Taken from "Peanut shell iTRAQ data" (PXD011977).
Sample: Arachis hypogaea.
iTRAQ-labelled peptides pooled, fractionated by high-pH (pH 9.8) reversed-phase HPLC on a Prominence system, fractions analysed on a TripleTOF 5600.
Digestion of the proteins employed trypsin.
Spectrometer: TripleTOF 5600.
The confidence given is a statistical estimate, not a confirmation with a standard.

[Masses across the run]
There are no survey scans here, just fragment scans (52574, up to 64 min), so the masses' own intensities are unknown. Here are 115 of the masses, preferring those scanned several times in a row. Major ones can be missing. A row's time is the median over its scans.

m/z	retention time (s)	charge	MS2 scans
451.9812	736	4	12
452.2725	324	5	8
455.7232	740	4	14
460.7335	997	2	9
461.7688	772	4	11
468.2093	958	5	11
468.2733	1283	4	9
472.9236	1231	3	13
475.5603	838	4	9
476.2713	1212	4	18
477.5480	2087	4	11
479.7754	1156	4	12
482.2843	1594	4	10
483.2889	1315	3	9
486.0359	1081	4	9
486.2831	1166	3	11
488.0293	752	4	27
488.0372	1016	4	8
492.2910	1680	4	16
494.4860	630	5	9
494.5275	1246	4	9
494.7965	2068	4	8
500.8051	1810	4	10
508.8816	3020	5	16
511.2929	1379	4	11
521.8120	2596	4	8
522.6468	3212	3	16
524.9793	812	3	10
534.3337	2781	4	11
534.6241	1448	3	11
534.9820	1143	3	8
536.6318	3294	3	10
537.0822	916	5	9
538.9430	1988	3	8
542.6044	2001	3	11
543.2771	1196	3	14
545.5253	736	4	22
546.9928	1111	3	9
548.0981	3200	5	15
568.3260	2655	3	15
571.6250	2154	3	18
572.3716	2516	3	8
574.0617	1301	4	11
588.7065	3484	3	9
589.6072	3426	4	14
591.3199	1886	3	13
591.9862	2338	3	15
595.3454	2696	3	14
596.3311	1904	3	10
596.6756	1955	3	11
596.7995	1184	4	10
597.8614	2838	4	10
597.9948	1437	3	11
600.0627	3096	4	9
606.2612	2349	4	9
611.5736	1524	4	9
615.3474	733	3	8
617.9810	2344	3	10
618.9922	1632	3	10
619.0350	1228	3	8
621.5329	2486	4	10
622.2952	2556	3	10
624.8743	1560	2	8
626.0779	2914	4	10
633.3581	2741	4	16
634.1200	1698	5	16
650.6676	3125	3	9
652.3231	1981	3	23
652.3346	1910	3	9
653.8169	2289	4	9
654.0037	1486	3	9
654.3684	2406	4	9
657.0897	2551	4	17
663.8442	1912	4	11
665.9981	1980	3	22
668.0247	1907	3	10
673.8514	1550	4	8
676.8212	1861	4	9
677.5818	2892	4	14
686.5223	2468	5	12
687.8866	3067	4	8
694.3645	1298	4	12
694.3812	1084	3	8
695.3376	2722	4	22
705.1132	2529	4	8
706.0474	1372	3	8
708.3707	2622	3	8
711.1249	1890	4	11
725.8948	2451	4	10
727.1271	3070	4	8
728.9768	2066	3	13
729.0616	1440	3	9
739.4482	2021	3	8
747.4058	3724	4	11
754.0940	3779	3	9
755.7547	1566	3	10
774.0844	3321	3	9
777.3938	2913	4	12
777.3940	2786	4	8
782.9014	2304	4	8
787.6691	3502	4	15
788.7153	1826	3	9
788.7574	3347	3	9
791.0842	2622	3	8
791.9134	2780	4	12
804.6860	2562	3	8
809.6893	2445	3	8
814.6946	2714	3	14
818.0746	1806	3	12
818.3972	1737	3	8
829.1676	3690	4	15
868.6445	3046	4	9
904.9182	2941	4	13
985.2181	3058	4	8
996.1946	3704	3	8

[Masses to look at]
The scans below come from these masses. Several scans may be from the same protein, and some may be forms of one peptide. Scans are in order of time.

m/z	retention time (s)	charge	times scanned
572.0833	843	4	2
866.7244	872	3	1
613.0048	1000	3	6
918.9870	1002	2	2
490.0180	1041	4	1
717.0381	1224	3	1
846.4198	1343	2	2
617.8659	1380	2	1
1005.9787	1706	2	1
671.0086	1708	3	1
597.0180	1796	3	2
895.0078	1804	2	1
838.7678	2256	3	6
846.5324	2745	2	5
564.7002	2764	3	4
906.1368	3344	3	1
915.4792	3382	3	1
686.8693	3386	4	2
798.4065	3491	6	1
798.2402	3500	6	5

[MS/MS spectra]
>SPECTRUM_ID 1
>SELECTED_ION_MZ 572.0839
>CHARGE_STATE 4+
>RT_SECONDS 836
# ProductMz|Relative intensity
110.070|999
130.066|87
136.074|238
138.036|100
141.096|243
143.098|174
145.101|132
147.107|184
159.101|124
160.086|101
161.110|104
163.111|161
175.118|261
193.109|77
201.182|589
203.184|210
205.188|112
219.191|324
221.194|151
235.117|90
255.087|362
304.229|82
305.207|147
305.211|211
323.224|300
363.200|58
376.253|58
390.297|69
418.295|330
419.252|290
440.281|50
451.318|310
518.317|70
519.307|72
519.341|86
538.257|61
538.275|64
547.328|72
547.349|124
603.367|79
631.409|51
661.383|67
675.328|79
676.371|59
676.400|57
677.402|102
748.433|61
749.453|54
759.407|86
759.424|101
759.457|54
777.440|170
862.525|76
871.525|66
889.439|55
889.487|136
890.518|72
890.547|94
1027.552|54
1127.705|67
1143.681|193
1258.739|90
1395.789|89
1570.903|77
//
Peak labels: 451.32 y1 | 1258.74 y6 | 1395.79 y7 | 418.30 b1 | 547.35 b2 | 676.37 b3 | 777.44 b4 | 890.52 b5 | 1027.55 b6 | 759.42 b4-H2O | 390.30 a1 | 519.34 a2 | 110.07 imm. H | 305.21 whole tag
Putative peptide: [+304.2054]-IEETLHM[+15.9949]GGNK[+304.2054]K[+304.2054] - 98%

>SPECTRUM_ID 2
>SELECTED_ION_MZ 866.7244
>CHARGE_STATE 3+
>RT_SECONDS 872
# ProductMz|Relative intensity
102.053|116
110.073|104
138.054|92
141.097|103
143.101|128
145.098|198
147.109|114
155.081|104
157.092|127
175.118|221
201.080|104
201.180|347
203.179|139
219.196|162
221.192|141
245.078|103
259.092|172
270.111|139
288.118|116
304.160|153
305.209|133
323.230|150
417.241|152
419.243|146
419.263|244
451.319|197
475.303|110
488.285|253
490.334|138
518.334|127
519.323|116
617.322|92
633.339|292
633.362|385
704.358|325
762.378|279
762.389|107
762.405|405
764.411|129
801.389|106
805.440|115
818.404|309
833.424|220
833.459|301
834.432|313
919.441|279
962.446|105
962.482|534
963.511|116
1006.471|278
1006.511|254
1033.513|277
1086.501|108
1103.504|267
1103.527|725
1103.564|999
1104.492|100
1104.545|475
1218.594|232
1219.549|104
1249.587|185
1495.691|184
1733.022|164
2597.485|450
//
Peak labels: 175.12 y1 | 304.16 y2 | 417.24 y3 | 488.29 y4 | 617.32 y5 | 704.36 y6 | 818.40 y7 | 919.44 y8 | 1006.47 y9 | 1103.53 y10 | 419.26 b1 | 518.33 b2 | 633.36 b3 | 762.39 b4 | 833.42 b5 | 962.48 b6 | 1033.51 b7 | 1249.59 b9 | 801.39 y7-NH3 | 1086.50 y10-NH3 | 490.33 a2 | 805.44 a5 | 288.12 int ATD | 102.05 imm. E
Putative peptide: [+304.2054]-NVDEAEATDMDPSTNSEAIER - 99%

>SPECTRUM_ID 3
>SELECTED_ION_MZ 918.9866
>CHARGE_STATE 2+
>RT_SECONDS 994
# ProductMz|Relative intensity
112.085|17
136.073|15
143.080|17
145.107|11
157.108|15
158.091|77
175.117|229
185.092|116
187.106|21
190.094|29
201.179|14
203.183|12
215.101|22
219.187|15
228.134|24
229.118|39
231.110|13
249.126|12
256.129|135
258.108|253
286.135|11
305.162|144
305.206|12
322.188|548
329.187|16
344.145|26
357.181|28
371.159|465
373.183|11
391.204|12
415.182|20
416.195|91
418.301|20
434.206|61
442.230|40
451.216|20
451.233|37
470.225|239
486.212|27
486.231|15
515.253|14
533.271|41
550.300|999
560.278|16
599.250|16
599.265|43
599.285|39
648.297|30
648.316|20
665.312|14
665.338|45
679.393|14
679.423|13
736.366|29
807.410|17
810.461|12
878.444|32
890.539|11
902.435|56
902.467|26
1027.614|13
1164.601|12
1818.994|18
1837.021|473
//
Peak labels: 679.39 y4 | 418.30 b1 | 1837.02 precursor
Putative peptide: [+304.2054]-IEETLHMGGNK[+304.2054] - 60%; else [+304.2054]-RQEGSPPRPHESR - 10%; else other - 30%
Another sequence also explains some of the peaks.

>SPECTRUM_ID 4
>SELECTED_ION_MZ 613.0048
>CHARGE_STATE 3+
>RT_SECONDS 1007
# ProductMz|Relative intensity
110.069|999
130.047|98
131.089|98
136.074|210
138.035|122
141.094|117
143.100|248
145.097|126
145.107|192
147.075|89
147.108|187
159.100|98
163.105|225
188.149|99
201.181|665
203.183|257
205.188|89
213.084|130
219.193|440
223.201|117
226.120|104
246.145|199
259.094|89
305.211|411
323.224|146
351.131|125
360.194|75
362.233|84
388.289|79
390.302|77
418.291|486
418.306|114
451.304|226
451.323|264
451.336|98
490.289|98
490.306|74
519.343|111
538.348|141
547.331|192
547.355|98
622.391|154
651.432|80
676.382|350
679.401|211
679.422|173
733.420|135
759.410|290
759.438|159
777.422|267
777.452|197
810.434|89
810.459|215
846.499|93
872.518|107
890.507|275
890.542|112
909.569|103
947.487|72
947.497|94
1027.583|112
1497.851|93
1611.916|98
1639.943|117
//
Compared with scan 1, the neutral mass is about 448.31 Da lighter. Shared peaks include that scan's b1, b3, b4, b5 and y1. Moved by the same mass: scan 1's y6 to 810.43 (y5 here), y7 to 947.50 (y6 here).
Peak labels: 451.32 y1 | 622.39 y3 | 679.40 y4 | 810.43 y5 | 947.50 y6 | 418.29 b1 | 547.33 b2 | 676.38 b3 | 777.42 b4 | 890.51 b5 | 1027.58 b6 | 759.41 b4-H2O | 872.52 b5-H2O | 390.30 a1 | 519.34 a2 | 110.07 imm. H | 305.21 whole tag
Putative peptide: [+304.2054]-IEETLHMGGNK[+304.2054] - 99%

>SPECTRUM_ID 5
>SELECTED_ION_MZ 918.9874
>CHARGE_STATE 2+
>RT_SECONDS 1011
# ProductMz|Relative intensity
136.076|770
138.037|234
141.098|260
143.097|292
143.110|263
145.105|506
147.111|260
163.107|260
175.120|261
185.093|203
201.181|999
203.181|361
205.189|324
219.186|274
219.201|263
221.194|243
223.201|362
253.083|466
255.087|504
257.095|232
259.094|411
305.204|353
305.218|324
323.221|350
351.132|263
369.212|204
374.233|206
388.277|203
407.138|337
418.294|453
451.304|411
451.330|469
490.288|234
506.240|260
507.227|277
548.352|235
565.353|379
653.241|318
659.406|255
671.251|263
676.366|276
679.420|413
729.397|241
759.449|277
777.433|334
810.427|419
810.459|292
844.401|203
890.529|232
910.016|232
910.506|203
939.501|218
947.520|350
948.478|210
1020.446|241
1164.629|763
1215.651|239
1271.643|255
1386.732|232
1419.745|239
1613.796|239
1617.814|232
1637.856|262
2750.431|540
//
Peak labels: 451.33 y1 | 679.42 y4 | 810.46 y5 | 947.52 y6 | 1419.75 y10 | 777.43 b4 | 890.53 b5 | 1215.65 b8 | 1386.73 b10 | 548.35 y2-NH3 | 910.02 precursor-H2O++ | 910.51 precursor-NH3++ | 305.22 whole tag
Putative peptide: [+304.2054]-IEETLHMGGNK[+304.2054] - 90%

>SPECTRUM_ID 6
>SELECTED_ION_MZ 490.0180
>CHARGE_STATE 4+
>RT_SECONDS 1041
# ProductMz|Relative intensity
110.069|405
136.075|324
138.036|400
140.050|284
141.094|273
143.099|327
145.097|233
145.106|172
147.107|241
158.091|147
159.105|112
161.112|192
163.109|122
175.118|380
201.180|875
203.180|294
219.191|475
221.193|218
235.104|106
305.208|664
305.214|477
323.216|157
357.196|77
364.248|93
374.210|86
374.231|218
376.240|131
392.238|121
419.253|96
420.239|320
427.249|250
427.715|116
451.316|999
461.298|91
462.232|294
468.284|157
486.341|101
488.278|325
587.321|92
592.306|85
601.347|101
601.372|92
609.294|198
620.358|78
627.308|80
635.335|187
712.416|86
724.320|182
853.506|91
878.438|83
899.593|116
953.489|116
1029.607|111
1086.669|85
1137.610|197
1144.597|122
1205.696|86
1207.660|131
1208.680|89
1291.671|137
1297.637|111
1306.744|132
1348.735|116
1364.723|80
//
Peak labels: 175.12 y1 | 462.23 y4 | 609.29 y5 | 724.32 y6 | 468.28 b1 | 1029.61 b3 | 1348.74 b6 | 158.09 y1-NH3 | 136.08 imm. Y | 305.21 whole tag
Putative peptide: [+304.2054]-YK[+304.2054]EGFDFSAER - 90%

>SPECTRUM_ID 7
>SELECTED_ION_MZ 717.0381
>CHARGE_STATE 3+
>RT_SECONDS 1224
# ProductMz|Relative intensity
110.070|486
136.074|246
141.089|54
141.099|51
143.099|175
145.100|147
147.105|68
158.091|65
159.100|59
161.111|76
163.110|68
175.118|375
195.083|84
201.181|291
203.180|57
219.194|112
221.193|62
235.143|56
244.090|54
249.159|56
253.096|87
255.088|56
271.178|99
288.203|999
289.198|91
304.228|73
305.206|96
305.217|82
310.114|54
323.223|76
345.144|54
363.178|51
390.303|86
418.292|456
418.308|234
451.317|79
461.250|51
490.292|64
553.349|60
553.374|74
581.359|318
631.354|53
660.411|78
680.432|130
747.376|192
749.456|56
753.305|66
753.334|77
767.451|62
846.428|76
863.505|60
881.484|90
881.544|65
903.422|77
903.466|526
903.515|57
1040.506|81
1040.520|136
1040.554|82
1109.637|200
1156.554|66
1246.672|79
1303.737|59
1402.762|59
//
Peak labels: 175.12 y1 | 288.20 y2 | 747.38 y6 | 846.43 y7 | 903.47 y8 | 1040.51 y9 | 418.29 b1 | 581.36 b2 | 680.43 b3 | 767.45 b4 | 1246.67 b8 | 1402.76 b10 | 158.09 y1-NH3 | 271.18 y2-NH3 | 749.46 b4-H2O | 863.51 b5-H2O | 390.30 a1 | 553.37 a2 | 244.09 int NE | 310.11 int DHG | 110.07 imm. H | 136.07 imm. Y
Putative peptide: [+304.2054]-LYVSNLDHGVTNEDIR - 99%

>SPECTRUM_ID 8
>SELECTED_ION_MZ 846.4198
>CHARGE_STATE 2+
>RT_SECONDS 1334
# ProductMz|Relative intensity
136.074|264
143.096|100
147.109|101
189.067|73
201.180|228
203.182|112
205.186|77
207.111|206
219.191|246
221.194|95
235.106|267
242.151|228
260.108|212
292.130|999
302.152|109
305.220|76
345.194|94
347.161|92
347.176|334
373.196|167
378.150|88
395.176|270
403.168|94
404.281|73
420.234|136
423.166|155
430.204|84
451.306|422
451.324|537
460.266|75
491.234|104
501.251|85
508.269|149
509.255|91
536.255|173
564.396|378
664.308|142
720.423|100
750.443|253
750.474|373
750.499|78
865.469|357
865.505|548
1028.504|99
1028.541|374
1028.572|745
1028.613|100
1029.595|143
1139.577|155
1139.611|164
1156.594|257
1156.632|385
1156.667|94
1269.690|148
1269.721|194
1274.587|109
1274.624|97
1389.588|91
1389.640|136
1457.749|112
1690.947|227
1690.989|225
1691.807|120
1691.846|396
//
Peak labels: 451.32 y1 | 564.40 y2 | 750.47 y4 | 865.51 y5 | 1028.54 y6 | 1156.63 y7 | 1269.69 y8 | 1457.75 y10 | 235.11 b2 | 292.13 b3 | 423.17 b4 | 536.26 b5 | 664.31 b6 | 1139.58 y7-NH3 | 207.11 a2 | 1691.85 precursor | 302.15 int GML | 136.07 imm. Y
Putative peptide: YAGMLQYDGELK[+304.2054] - 99%

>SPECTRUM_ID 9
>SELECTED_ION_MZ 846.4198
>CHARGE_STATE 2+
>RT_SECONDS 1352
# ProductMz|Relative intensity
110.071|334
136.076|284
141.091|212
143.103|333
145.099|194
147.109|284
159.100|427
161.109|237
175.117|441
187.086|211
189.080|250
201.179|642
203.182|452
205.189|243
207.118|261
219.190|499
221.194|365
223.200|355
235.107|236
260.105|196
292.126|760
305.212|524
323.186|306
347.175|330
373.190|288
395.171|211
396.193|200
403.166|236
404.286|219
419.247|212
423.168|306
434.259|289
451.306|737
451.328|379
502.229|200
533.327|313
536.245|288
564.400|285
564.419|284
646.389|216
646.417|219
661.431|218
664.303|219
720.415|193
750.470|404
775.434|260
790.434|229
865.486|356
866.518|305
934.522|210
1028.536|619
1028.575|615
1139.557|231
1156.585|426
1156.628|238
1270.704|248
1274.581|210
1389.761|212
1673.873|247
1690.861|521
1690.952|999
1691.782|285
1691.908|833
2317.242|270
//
The same precursor as scan 8 and at about the same time. Shared peaks include that scan's b3, b4, b5, b6, y2, y4, y5 and y7.
Peak labels: 564.40 y2 | 750.47 y4 | 865.49 y5 | 1028.58 y6 | 1156.63 y7 | 235.11 b2 | 292.13 b3 | 423.17 b4 | 536.25 b5 | 664.30 b6 | 395.17 a4 | 136.08 imm. Y | 305.21 whole tag
Putative peptide: YAGMLQYDGELK[+304.2054] - 99%

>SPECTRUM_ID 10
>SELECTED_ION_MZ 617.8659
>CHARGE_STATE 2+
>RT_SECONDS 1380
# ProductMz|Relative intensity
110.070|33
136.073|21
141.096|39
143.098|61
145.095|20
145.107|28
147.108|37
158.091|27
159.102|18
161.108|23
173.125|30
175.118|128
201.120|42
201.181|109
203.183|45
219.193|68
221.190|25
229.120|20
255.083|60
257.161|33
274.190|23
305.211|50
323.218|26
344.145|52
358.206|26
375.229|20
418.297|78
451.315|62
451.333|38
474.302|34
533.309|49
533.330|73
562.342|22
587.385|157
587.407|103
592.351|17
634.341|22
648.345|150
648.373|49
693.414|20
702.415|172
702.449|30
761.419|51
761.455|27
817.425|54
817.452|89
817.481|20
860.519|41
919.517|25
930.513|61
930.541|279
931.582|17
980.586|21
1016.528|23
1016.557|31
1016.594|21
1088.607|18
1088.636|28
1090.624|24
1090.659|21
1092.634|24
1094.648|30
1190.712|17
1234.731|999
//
Peak labels: 175.12 y1 | 274.19 y2 | 375.23 y3 | 474.30 y4 | 587.39 y5 | 702.42 y6 | 817.45 y7 | 418.30 b1 | 533.33 b2 | 648.35 b3 | 860.52 b5 | 158.09 y1-NH3 | 257.16 y2-NH3 | 358.21 y3-NH3 | 1234.73 precursor | 344.15 int DDI | 305.21 whole tag
Putative peptide: [+304.2054]-IDDIVTVR - 99%

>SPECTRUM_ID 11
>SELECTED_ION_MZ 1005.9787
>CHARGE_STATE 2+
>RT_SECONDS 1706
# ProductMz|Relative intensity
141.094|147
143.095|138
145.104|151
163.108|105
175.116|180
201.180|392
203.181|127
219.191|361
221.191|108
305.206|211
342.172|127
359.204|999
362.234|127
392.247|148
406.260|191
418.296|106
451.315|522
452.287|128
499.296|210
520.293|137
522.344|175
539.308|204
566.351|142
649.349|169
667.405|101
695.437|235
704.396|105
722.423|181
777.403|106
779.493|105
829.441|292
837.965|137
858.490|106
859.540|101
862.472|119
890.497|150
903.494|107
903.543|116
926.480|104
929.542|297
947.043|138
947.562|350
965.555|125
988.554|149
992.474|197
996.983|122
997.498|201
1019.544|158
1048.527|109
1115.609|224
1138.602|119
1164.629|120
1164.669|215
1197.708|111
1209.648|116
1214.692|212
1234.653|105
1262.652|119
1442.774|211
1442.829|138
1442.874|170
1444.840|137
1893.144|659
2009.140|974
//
Peak labels: 175.12 y1 | 359.20 y3 | 992.47 y9 | 406.26 b1 | 520.29 b2 | 649.35 b3 | 777.40 b4 | 890.50 b5 | 1019.54 b6 | 1262.65 b8 | 342.17 y3-NH3 | 996.98 precursor-H2O++ | 997.50 precursor-NH3++
Putative peptide: [+304.2054]-TNEQIEGWAGFDPSR - 99%

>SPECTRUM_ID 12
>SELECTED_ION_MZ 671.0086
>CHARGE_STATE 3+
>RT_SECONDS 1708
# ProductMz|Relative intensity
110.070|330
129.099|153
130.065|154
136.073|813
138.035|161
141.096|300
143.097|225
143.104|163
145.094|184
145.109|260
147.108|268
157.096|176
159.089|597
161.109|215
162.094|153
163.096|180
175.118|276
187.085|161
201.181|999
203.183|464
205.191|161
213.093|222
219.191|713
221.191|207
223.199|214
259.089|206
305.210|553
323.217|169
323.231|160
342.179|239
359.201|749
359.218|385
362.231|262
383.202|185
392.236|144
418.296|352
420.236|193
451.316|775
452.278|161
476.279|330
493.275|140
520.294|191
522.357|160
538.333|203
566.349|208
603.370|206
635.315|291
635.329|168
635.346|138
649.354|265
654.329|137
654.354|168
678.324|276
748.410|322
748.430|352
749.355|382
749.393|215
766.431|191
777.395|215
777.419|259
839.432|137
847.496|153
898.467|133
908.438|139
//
Same neutral mass as scan 11, in a different charge state and at about the same time. The peaks in common include that scan's b2, b3, b4, y1 and y3.
Peak labels: 175.12 y1 | 359.20 y3 | 678.32 y6 | 749.36 y7 | 520.29 b2 | 649.35 b3 | 777.40 b4 | 342.18 y3-NH3 | 159.09 imm. W | 305.21 whole tag
Putative peptide: [+304.2054]-TNEQIEGWAGFDPSR - 99%

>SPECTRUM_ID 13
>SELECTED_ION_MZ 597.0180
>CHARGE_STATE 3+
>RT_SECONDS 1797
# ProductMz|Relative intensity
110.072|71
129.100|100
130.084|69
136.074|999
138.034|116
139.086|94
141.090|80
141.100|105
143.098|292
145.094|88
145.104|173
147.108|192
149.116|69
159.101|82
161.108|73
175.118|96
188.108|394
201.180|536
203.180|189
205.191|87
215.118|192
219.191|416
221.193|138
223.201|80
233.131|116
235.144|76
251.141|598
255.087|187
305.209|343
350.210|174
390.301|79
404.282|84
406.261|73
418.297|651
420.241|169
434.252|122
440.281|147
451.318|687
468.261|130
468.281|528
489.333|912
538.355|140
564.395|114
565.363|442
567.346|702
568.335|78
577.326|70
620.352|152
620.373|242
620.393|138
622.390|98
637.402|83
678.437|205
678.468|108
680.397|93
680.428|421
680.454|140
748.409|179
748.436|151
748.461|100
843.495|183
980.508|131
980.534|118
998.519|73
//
Peak labels: 451.32 y1 | 565.36 y2 | 678.44 y3 | 418.30 b1 | 489.33 b2 | 620.37 b3 | 748.44 b4 | 998.52 b6 | 980.51 b6-H2O | 390.30 a1 | 136.07 imm. Y
Putative peptide: [+304.2054]-LAMQYSLLNK[+304.2054] - 99%

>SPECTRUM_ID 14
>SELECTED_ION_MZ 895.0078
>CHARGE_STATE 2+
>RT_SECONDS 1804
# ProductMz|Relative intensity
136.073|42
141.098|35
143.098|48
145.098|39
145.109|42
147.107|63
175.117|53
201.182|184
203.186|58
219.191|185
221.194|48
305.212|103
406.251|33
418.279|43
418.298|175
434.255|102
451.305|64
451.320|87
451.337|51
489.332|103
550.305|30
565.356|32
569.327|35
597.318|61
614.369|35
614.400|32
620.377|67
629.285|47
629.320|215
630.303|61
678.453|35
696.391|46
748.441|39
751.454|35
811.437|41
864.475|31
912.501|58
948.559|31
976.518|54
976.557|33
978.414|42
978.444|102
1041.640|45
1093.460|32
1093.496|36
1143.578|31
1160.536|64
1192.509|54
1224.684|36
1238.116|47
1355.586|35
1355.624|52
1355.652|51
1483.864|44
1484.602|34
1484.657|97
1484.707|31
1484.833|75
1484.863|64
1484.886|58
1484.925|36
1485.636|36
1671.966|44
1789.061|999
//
The same neutral mass as scan 13, in a different charge state and at about the same time. The peaks in common include scan 13's b1, b2, b3, b4, y1, y2 and y3.
Peak labels: 451.32 y1 | 565.36 y2 | 678.45 y3 | 1041.64 y6 | 418.30 b1 | 489.33 b2 | 620.38 b3 | 748.44 b4 | 1224.68 b8 | 1789.06 precursor | 136.07 imm. Y | 305.21 whole tag
Putative peptide: [+304.2054]-LAMQYSLLNK[+304.2054] - 90%

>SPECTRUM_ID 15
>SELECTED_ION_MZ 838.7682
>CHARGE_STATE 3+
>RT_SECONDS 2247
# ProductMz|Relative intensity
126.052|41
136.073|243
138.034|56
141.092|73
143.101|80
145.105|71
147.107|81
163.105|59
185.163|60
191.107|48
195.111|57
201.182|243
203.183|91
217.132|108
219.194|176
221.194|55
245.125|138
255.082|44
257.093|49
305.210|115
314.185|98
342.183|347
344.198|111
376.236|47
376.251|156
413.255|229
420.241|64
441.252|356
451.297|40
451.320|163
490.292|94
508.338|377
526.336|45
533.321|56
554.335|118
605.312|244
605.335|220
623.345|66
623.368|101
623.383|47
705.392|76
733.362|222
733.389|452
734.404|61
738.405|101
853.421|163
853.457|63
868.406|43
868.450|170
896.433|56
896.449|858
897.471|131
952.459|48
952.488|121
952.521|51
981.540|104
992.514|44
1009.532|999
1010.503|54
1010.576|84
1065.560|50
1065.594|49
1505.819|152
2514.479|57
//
Peak labels: 451.32 y1 | 508.34 y2 | 623.37 y3 | 738.41 y4 | 853.42 y5 | 952.49 y6 | 1065.56 y7 | 1505.82 y11 | 376.25 b1 | 490.29 b2 | 605.31 b3 | 733.39 b4 | 896.45 b5 | 1009.53 b6 | 992.51 b6-NH3 | 868.45 a5 | 981.54 a6 | 195.11 int PP | 342.18 int PPF | 344.20 int PFV | 441.25 int PPFV | 554.34 int PPFVI | 136.07 imm. Y
Putative peptide: [+304.2054]-ANDQYLPPFVIVDDN[+0.9840]GK[+304.2054] - 99%

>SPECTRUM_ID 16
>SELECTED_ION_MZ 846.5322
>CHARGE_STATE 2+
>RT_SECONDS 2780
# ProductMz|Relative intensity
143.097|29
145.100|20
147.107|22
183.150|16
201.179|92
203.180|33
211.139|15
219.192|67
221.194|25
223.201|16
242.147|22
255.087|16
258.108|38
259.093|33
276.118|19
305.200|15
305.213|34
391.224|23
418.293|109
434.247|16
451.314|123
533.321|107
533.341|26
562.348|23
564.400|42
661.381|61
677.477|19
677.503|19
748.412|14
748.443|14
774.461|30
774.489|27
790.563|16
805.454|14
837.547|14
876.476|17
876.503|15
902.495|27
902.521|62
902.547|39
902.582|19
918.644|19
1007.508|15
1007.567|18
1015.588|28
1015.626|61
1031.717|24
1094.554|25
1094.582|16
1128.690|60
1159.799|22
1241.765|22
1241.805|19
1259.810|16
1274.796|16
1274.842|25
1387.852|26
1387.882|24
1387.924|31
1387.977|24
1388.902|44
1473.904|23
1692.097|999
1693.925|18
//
Peak labels: 451.31 y1 | 564.40 y2 | 677.48 y3 | 790.56 y4 | 918.64 y5 | 1031.72 y6 | 1274.80 y8 | 418.29 b1 | 533.32 b2 | 661.38 b3 | 774.46 b4 | 902.52 b5 | 1015.63 b6 | 1128.69 b7 | 1241.77 b8 | 837.55 precursor-H2O++ | 305.21 whole tag
Putative peptide: [+304.2054]-LDQLQLLLK[+304.2054] - 99%

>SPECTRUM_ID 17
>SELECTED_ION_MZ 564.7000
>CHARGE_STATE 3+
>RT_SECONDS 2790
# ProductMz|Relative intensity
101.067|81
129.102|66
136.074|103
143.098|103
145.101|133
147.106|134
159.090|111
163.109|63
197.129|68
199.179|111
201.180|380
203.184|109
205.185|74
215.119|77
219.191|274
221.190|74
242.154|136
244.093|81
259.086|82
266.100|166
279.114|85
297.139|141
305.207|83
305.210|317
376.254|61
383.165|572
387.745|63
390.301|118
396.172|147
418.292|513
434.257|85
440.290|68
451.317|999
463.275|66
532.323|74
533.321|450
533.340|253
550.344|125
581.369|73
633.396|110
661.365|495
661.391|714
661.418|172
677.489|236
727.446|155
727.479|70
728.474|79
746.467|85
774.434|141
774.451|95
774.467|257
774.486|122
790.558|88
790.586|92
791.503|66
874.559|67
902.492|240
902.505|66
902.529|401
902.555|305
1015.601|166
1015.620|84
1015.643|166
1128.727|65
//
Same neutral mass as scan 16, in a different charge state and at about the same time. Shared peaks include scan 16's b1, b2, b3, b4, b5, y1, y3 and y4.
Peak labels: 451.32 y1 | 677.49 y3 | 790.56 y4 | 418.29 b1 | 533.32 b2 | 661.39 b3 | 774.47 b4 | 902.53 b5 | 1015.60 b6 | 390.30 a1 | 633.40 a3 | 746.47 a4 | 305.21 whole tag
Putative peptide: [+304.2054]-LDQLQLLLK[+304.2054] - 99%

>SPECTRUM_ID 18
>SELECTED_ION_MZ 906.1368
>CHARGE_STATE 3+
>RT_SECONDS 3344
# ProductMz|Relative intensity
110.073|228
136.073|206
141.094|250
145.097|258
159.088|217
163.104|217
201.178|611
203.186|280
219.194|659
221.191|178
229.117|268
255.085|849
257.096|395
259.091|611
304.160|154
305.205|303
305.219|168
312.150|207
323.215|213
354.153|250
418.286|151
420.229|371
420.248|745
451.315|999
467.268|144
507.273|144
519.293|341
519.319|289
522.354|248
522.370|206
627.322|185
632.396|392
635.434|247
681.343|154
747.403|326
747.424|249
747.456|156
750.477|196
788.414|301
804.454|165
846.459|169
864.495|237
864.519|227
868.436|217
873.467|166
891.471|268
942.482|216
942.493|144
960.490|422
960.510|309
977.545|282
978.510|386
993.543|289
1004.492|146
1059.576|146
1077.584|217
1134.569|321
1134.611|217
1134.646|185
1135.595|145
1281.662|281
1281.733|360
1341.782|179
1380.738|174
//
Peak labels: 451.32 y1 | 522.35 y2 | 635.43 y3 | 750.48 y4 | 864.52 y5 | 993.54 y6 | 420.25 b1 | 519.32 b2 | 632.40 b3 | 747.42 b4 | 804.45 b5 | 891.47 b6 | 978.51 b7 | 1077.58 b8 | 1134.61 b9 | 1281.66 b10 | 1380.74 b11 | 873.47 b6-H2O | 960.49 b7-H2O | 1059.58 b8-H2O
Putative peptide: [+304.2054]-DVLDGSSVGFVETLENDLAK[+304.2054] - 99%

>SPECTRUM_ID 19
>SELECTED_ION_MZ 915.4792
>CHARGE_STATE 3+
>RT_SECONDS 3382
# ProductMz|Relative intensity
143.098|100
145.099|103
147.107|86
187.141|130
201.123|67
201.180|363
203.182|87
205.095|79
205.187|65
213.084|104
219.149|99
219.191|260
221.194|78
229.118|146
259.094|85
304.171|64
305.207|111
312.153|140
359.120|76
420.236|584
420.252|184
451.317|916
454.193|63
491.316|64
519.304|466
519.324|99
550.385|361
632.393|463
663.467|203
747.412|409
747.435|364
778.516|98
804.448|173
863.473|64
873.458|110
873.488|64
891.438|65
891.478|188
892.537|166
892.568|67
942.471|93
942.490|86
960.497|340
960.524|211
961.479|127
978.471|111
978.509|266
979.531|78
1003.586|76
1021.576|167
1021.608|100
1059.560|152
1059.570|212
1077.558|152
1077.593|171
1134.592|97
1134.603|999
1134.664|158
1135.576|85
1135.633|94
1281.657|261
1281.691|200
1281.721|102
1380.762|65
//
Peak labels: 451.32 y1 | 550.39 y2 | 663.47 y3 | 892.54 y5 | 1021.58 y6 | 1134.66 y7 | 420.24 b1 | 519.30 b2 | 632.39 b3 | 747.41 b4 | 804.45 b5 | 891.48 b6 | 978.51 b7 | 1077.56 b8 | 1134.59 b9 | 1281.66 b10 | 1003.59 y6-H2O | 873.46 b6-H2O | 960.50 b7-H2O | 1059.56 b8-H2O | 491.32 a2 | 863.47 a6 | 201.12 int LD-CO | 205.10 int GF | 229.12 int LD | 359.12 int END
Putative peptide: [+304.2054]-DVLDGSSVGFVETLENDLVK[+304.2054] - 99%

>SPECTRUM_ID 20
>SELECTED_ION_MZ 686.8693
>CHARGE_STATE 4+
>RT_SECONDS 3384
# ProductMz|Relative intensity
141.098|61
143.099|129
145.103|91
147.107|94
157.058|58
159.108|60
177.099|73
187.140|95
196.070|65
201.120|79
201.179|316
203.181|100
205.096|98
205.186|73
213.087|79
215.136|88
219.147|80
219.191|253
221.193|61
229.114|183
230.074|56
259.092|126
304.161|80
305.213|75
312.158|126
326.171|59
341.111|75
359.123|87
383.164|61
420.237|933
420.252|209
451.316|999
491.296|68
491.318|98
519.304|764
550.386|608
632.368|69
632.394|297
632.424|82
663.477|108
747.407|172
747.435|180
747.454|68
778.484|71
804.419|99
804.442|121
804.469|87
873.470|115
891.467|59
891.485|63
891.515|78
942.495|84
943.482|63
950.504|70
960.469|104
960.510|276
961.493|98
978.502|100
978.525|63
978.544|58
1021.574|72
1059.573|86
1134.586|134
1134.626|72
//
Same neutral mass as scan 19, at another charge and at about the same time. The peaks in common include that scan's b5, b6, b7, b9, y1, y2, y3 and y6.
Peak labels: 451.32 y1 | 550.39 y2 | 663.48 y3 | 778.48 y4 | 1021.57 y6 | 420.24 b1 | 519.30 b2 | 632.39 b3 | 747.41 b4 | 804.44 b5 | 891.47 b6 | 978.50 b7 | 1134.59 b9 | 873.47 b6-H2O | 1059.57 b8-H2O | 491.32 a2 | 950.50 a7 | 205.10 int GF | 215.14 int TL | 230.07 int ND | 304.16 int VGF | 305.21 whole tag
Putative peptide: [+304.2054]-DVLDGSSVGFVETLENDLVK[+304.2054] - 99%

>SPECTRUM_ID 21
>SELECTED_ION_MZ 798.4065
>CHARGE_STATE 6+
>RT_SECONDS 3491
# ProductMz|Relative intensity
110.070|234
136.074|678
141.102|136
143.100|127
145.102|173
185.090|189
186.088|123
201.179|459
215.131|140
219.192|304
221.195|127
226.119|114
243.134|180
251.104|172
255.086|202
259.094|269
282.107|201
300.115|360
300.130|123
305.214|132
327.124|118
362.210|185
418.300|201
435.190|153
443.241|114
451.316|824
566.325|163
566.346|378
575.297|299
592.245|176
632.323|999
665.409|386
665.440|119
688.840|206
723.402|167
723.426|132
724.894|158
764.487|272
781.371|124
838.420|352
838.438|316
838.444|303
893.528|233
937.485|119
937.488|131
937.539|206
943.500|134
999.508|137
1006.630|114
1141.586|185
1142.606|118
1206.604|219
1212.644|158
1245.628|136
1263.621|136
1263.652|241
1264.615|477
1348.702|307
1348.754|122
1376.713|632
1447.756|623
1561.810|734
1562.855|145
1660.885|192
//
Peak labels: 451.32 y1 | 566.35 y2 | 665.41 y3 | 764.49 y4 | 893.53 y5 | 1212.64 y19++ | 723.40 b3 | 362.21 b3++ | 838.44 b4 | 937.49 b5 | 575.30 b7++ | 1206.60 b8 | 1263.62 b9 | 632.32 b9++ | 1376.71 b10 | 1447.76 b11 | 1561.81 b12 | 1660.89 b13 | 1245.63 b9-H2O | 943.50 b16-H2O++ | 186.09 int AN | 243.13 int IE | 110.07 imm. H | 136.07 imm. Y | 305.21 whole tag
Putative peptide: [+304.2054]-FR[+0.9840]NDVPDGGLANVAATVMN[+0.9840]LHGFVAPSDYETTLIEVVDK[+304.2054] - 85%; else [+304.2054]-FR[+0.9840]NDVPDGGLAN[+0.9840]VAATVMNLHGFVAPSDYETTLIEVVDK[+304.2054] - 5%
The fragments leave the site open.

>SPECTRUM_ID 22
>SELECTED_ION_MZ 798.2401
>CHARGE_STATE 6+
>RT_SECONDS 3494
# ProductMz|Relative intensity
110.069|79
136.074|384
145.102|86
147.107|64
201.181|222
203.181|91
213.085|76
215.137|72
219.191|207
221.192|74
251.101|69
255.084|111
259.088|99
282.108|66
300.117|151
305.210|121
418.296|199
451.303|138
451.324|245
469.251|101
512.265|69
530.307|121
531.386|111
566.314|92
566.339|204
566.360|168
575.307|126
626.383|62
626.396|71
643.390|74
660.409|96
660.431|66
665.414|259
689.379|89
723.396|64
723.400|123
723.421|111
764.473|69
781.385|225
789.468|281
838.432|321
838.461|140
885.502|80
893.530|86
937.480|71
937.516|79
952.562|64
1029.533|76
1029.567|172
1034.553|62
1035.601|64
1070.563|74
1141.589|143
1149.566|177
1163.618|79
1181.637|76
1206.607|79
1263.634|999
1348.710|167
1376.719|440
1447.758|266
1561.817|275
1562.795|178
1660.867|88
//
Relative to scan 21, this peptide measures about 1.00 Da lighter. The peaks in common include that scan's b11, b12, b13, y1, y2, y3, y4 and y5.
Peak labels: 451.32 y1 | 566.34 y2 | 665.41 y3 | 764.47 y4 | 893.53 y5 | 1562.80 y26++ | 723.40 b3 | 838.43 b4 | 937.52 b5 | 469.25 b5++ | 1034.55 b6 | 1149.57 b7 | 575.31 b7++ | 1206.61 b8 | 1263.63 b9 | 1376.72 b10 | 1447.76 b11 | 1561.82 b12 | 781.39 b12++ | 1660.87 b13 | 1348.71 a10 | 213.09 int PD | 215.14 int TL | 282.11 int PSD-H2O | 300.12 int PSD | 110.07 imm. H | 136.07 imm. Y
Putative peptide: [+304.2054]-FR[+0.9840]NDVPDGGLANVAATVMNLHGFVAPSDYETTLIEVVDK[+304.2054] - 90%

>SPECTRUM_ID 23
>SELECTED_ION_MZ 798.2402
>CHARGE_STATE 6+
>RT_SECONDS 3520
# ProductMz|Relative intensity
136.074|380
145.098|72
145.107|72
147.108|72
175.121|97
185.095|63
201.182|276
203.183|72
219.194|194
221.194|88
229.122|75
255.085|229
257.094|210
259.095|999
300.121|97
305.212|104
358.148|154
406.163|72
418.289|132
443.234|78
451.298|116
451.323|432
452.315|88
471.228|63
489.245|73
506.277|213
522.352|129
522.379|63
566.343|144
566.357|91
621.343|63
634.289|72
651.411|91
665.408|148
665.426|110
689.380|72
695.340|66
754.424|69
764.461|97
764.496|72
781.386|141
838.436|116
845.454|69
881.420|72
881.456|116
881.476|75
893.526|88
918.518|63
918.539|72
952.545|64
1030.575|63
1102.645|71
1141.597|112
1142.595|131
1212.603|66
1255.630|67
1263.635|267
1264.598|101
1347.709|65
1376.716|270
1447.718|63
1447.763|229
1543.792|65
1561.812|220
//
The same precursor as scan 22 and at about the same time. Shared peaks include that scan's b10, b11, b12, b12++, y1, y2, y3 and y5.
Peak labels: 451.32 y1 | 566.34 y2 | 665.41 y3 | 764.50 y4 | 893.53 y5 | 838.44 b4 | 1263.64 b9 | 1376.72 b10 | 1447.76 b11 | 1561.81 b12 | 781.39 b12++ | 1102.65 y7-NH3 | 1543.79 b12-H2O | 300.12 int PSD | 136.07 imm. Y | 305.21 whole tag
Putative peptide: [+304.2054]-FR[+0.9840]NDVPDGGLANVAATVMNLHGFVAPSDYETTLIEVVDK[+304.2054] - 70%; else [+304.2054]-FRN[+0.9840]DVPDGGLANVAATVMNLHGFVAPSDYETTLIEVVDK[+304.2054] - 20%
The fragments leave the site open.

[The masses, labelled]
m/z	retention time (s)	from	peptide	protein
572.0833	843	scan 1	[+304.2054]-IEETLHM[+15.9949]GGNK[+304.2054]K[+304.2054]	Uncharacterized protein (A0A445CSM1)
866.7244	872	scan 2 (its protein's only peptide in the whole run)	[+304.2054]-NVDEAEATDMDPSTNSEAIER	DNA-binding protein RHL1 (A0A445D408) (rests on one peptide)
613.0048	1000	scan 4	[+304.2054]-IEETLHMGGNK[+304.2054]	Uncharacterized protein (A0A445CSM1)
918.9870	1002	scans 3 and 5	[+304.2054]-IEETLHMGGNK[+304.2054]	Uncharacterized protein (A0A445CSM1)
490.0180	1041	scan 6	[+304.2054]-YK[+304.2054]EGFDFSAER	NADP-dependent oxidoreductase domain-containing protein (A0A445E809)
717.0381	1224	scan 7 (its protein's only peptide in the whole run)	[+304.2054]-LYVSNLDHGVTNEDIR	RRM domain-containing protein (A0A445DQD6) (rests on one peptide)
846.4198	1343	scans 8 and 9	YAGMLQYDGELK[+304.2054]	2,3-bisphosphoglycerate-independent phosphoglycerate mutase (A0A445DE35)
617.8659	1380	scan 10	[+304.2054]-IDDIVTVR	T-complex protein 1 subunit delta (A0A444ZUB2)
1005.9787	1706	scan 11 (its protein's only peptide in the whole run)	[+304.2054]-TNEQIEGWAGFDPSR	Cytochrome P450 (A0A444Z8E9) (rests on one peptide)
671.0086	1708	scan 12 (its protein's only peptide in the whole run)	[+304.2054]-TNEQIEGWAGFDPSR	Cytochrome P450 (A0A444Z8E9) (rests on one peptide)
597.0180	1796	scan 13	[+304.2054]-LAMQYSLLNK[+304.2054]	NADP-dependent oxidoreductase domain-containing protein (A0A445E809)
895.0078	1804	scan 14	[+304.2054]-LAMQYSLLNK[+304.2054]	NADP-dependent oxidoreductase domain-containing protein (A0A445E809)
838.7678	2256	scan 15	[+304.2054]-ANDQYLPPFVIVDDN[+0.9840]GK[+304.2054]	2,3-bisphosphoglycerate-independent phosphoglycerate mutase (A0A445DE35)
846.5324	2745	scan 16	[+304.2054]-LDQLQLLLK[+304.2054]	2,3-bisphosphoglycerate-independent phosphoglycerate mutase (A0A445DE35)
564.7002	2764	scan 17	[+304.2054]-LDQLQLLLK[+304.2054]	2,3-bisphosphoglycerate-independent phosphoglycerate mutase (A0A445DE35)
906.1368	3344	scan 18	[+304.2054]-DVLDGSSVGFVETLENDLAK[+304.2054]	2,3-bisphosphoglycerate-independent phosphoglycerate mutase (A0A445DE35)
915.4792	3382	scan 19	[+304.2054]-DVLDGSSVGFVETLENDLVK[+304.2054]	a variant or close relative of 2,3-bisphosphoglycerate-independent phosphoglycerate mutase (A0A445DE35)
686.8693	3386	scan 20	[+304.2054]-DVLDGSSVGFVETLENDLVK[+304.2054]	a variant or close relative of 2,3-bisphosphoglycerate-independent phosphoglycerate mutase (A0A445DE35)
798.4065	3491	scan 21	[+304.2054]-FR[+0.9840]NDVPDGGLANVAATVMN[+0.9840]LHGFVAPSDYETTLIEVVDK[+304.2054] (site uncertain)	2,3-bisphosphoglycerate-independent phosphoglycerate mutase (A0A445DE35)
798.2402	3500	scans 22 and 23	[+304.2054]-FR[+0.9840]NDVPDGGLANVAATVMNLHGFVAPSDYETTLIEVVDK[+304.2054]	2,3-bisphosphoglycerate-independent phosphoglycerate mutase (A0A445DE35)

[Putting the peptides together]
- Scans 1, 4 and 5: 2 peptides of Uncharacterized protein (Ahy_A06g029141, A0A445CSM1). These scans cover residues 545-556 of its 667 residues. Scan 3 may belong here too.
- Scans 6, 13 and 14: 2 peptides of NADP-dependent oxidoreductase domain-containing protein (Ahy_A02g005785, A0A445E809). These scans cover residues 88-98 and 250-259 of its 316 residues.
- Scans 8, 9, 15, 16, 17, 18, 19, 20, 21, 22 and 23: 6 peptides of 2,3-bisphosphoglycerate-independent phosphoglycerate mutase (Ahy_A04g018609, A0A445DE35) or of its close relatives.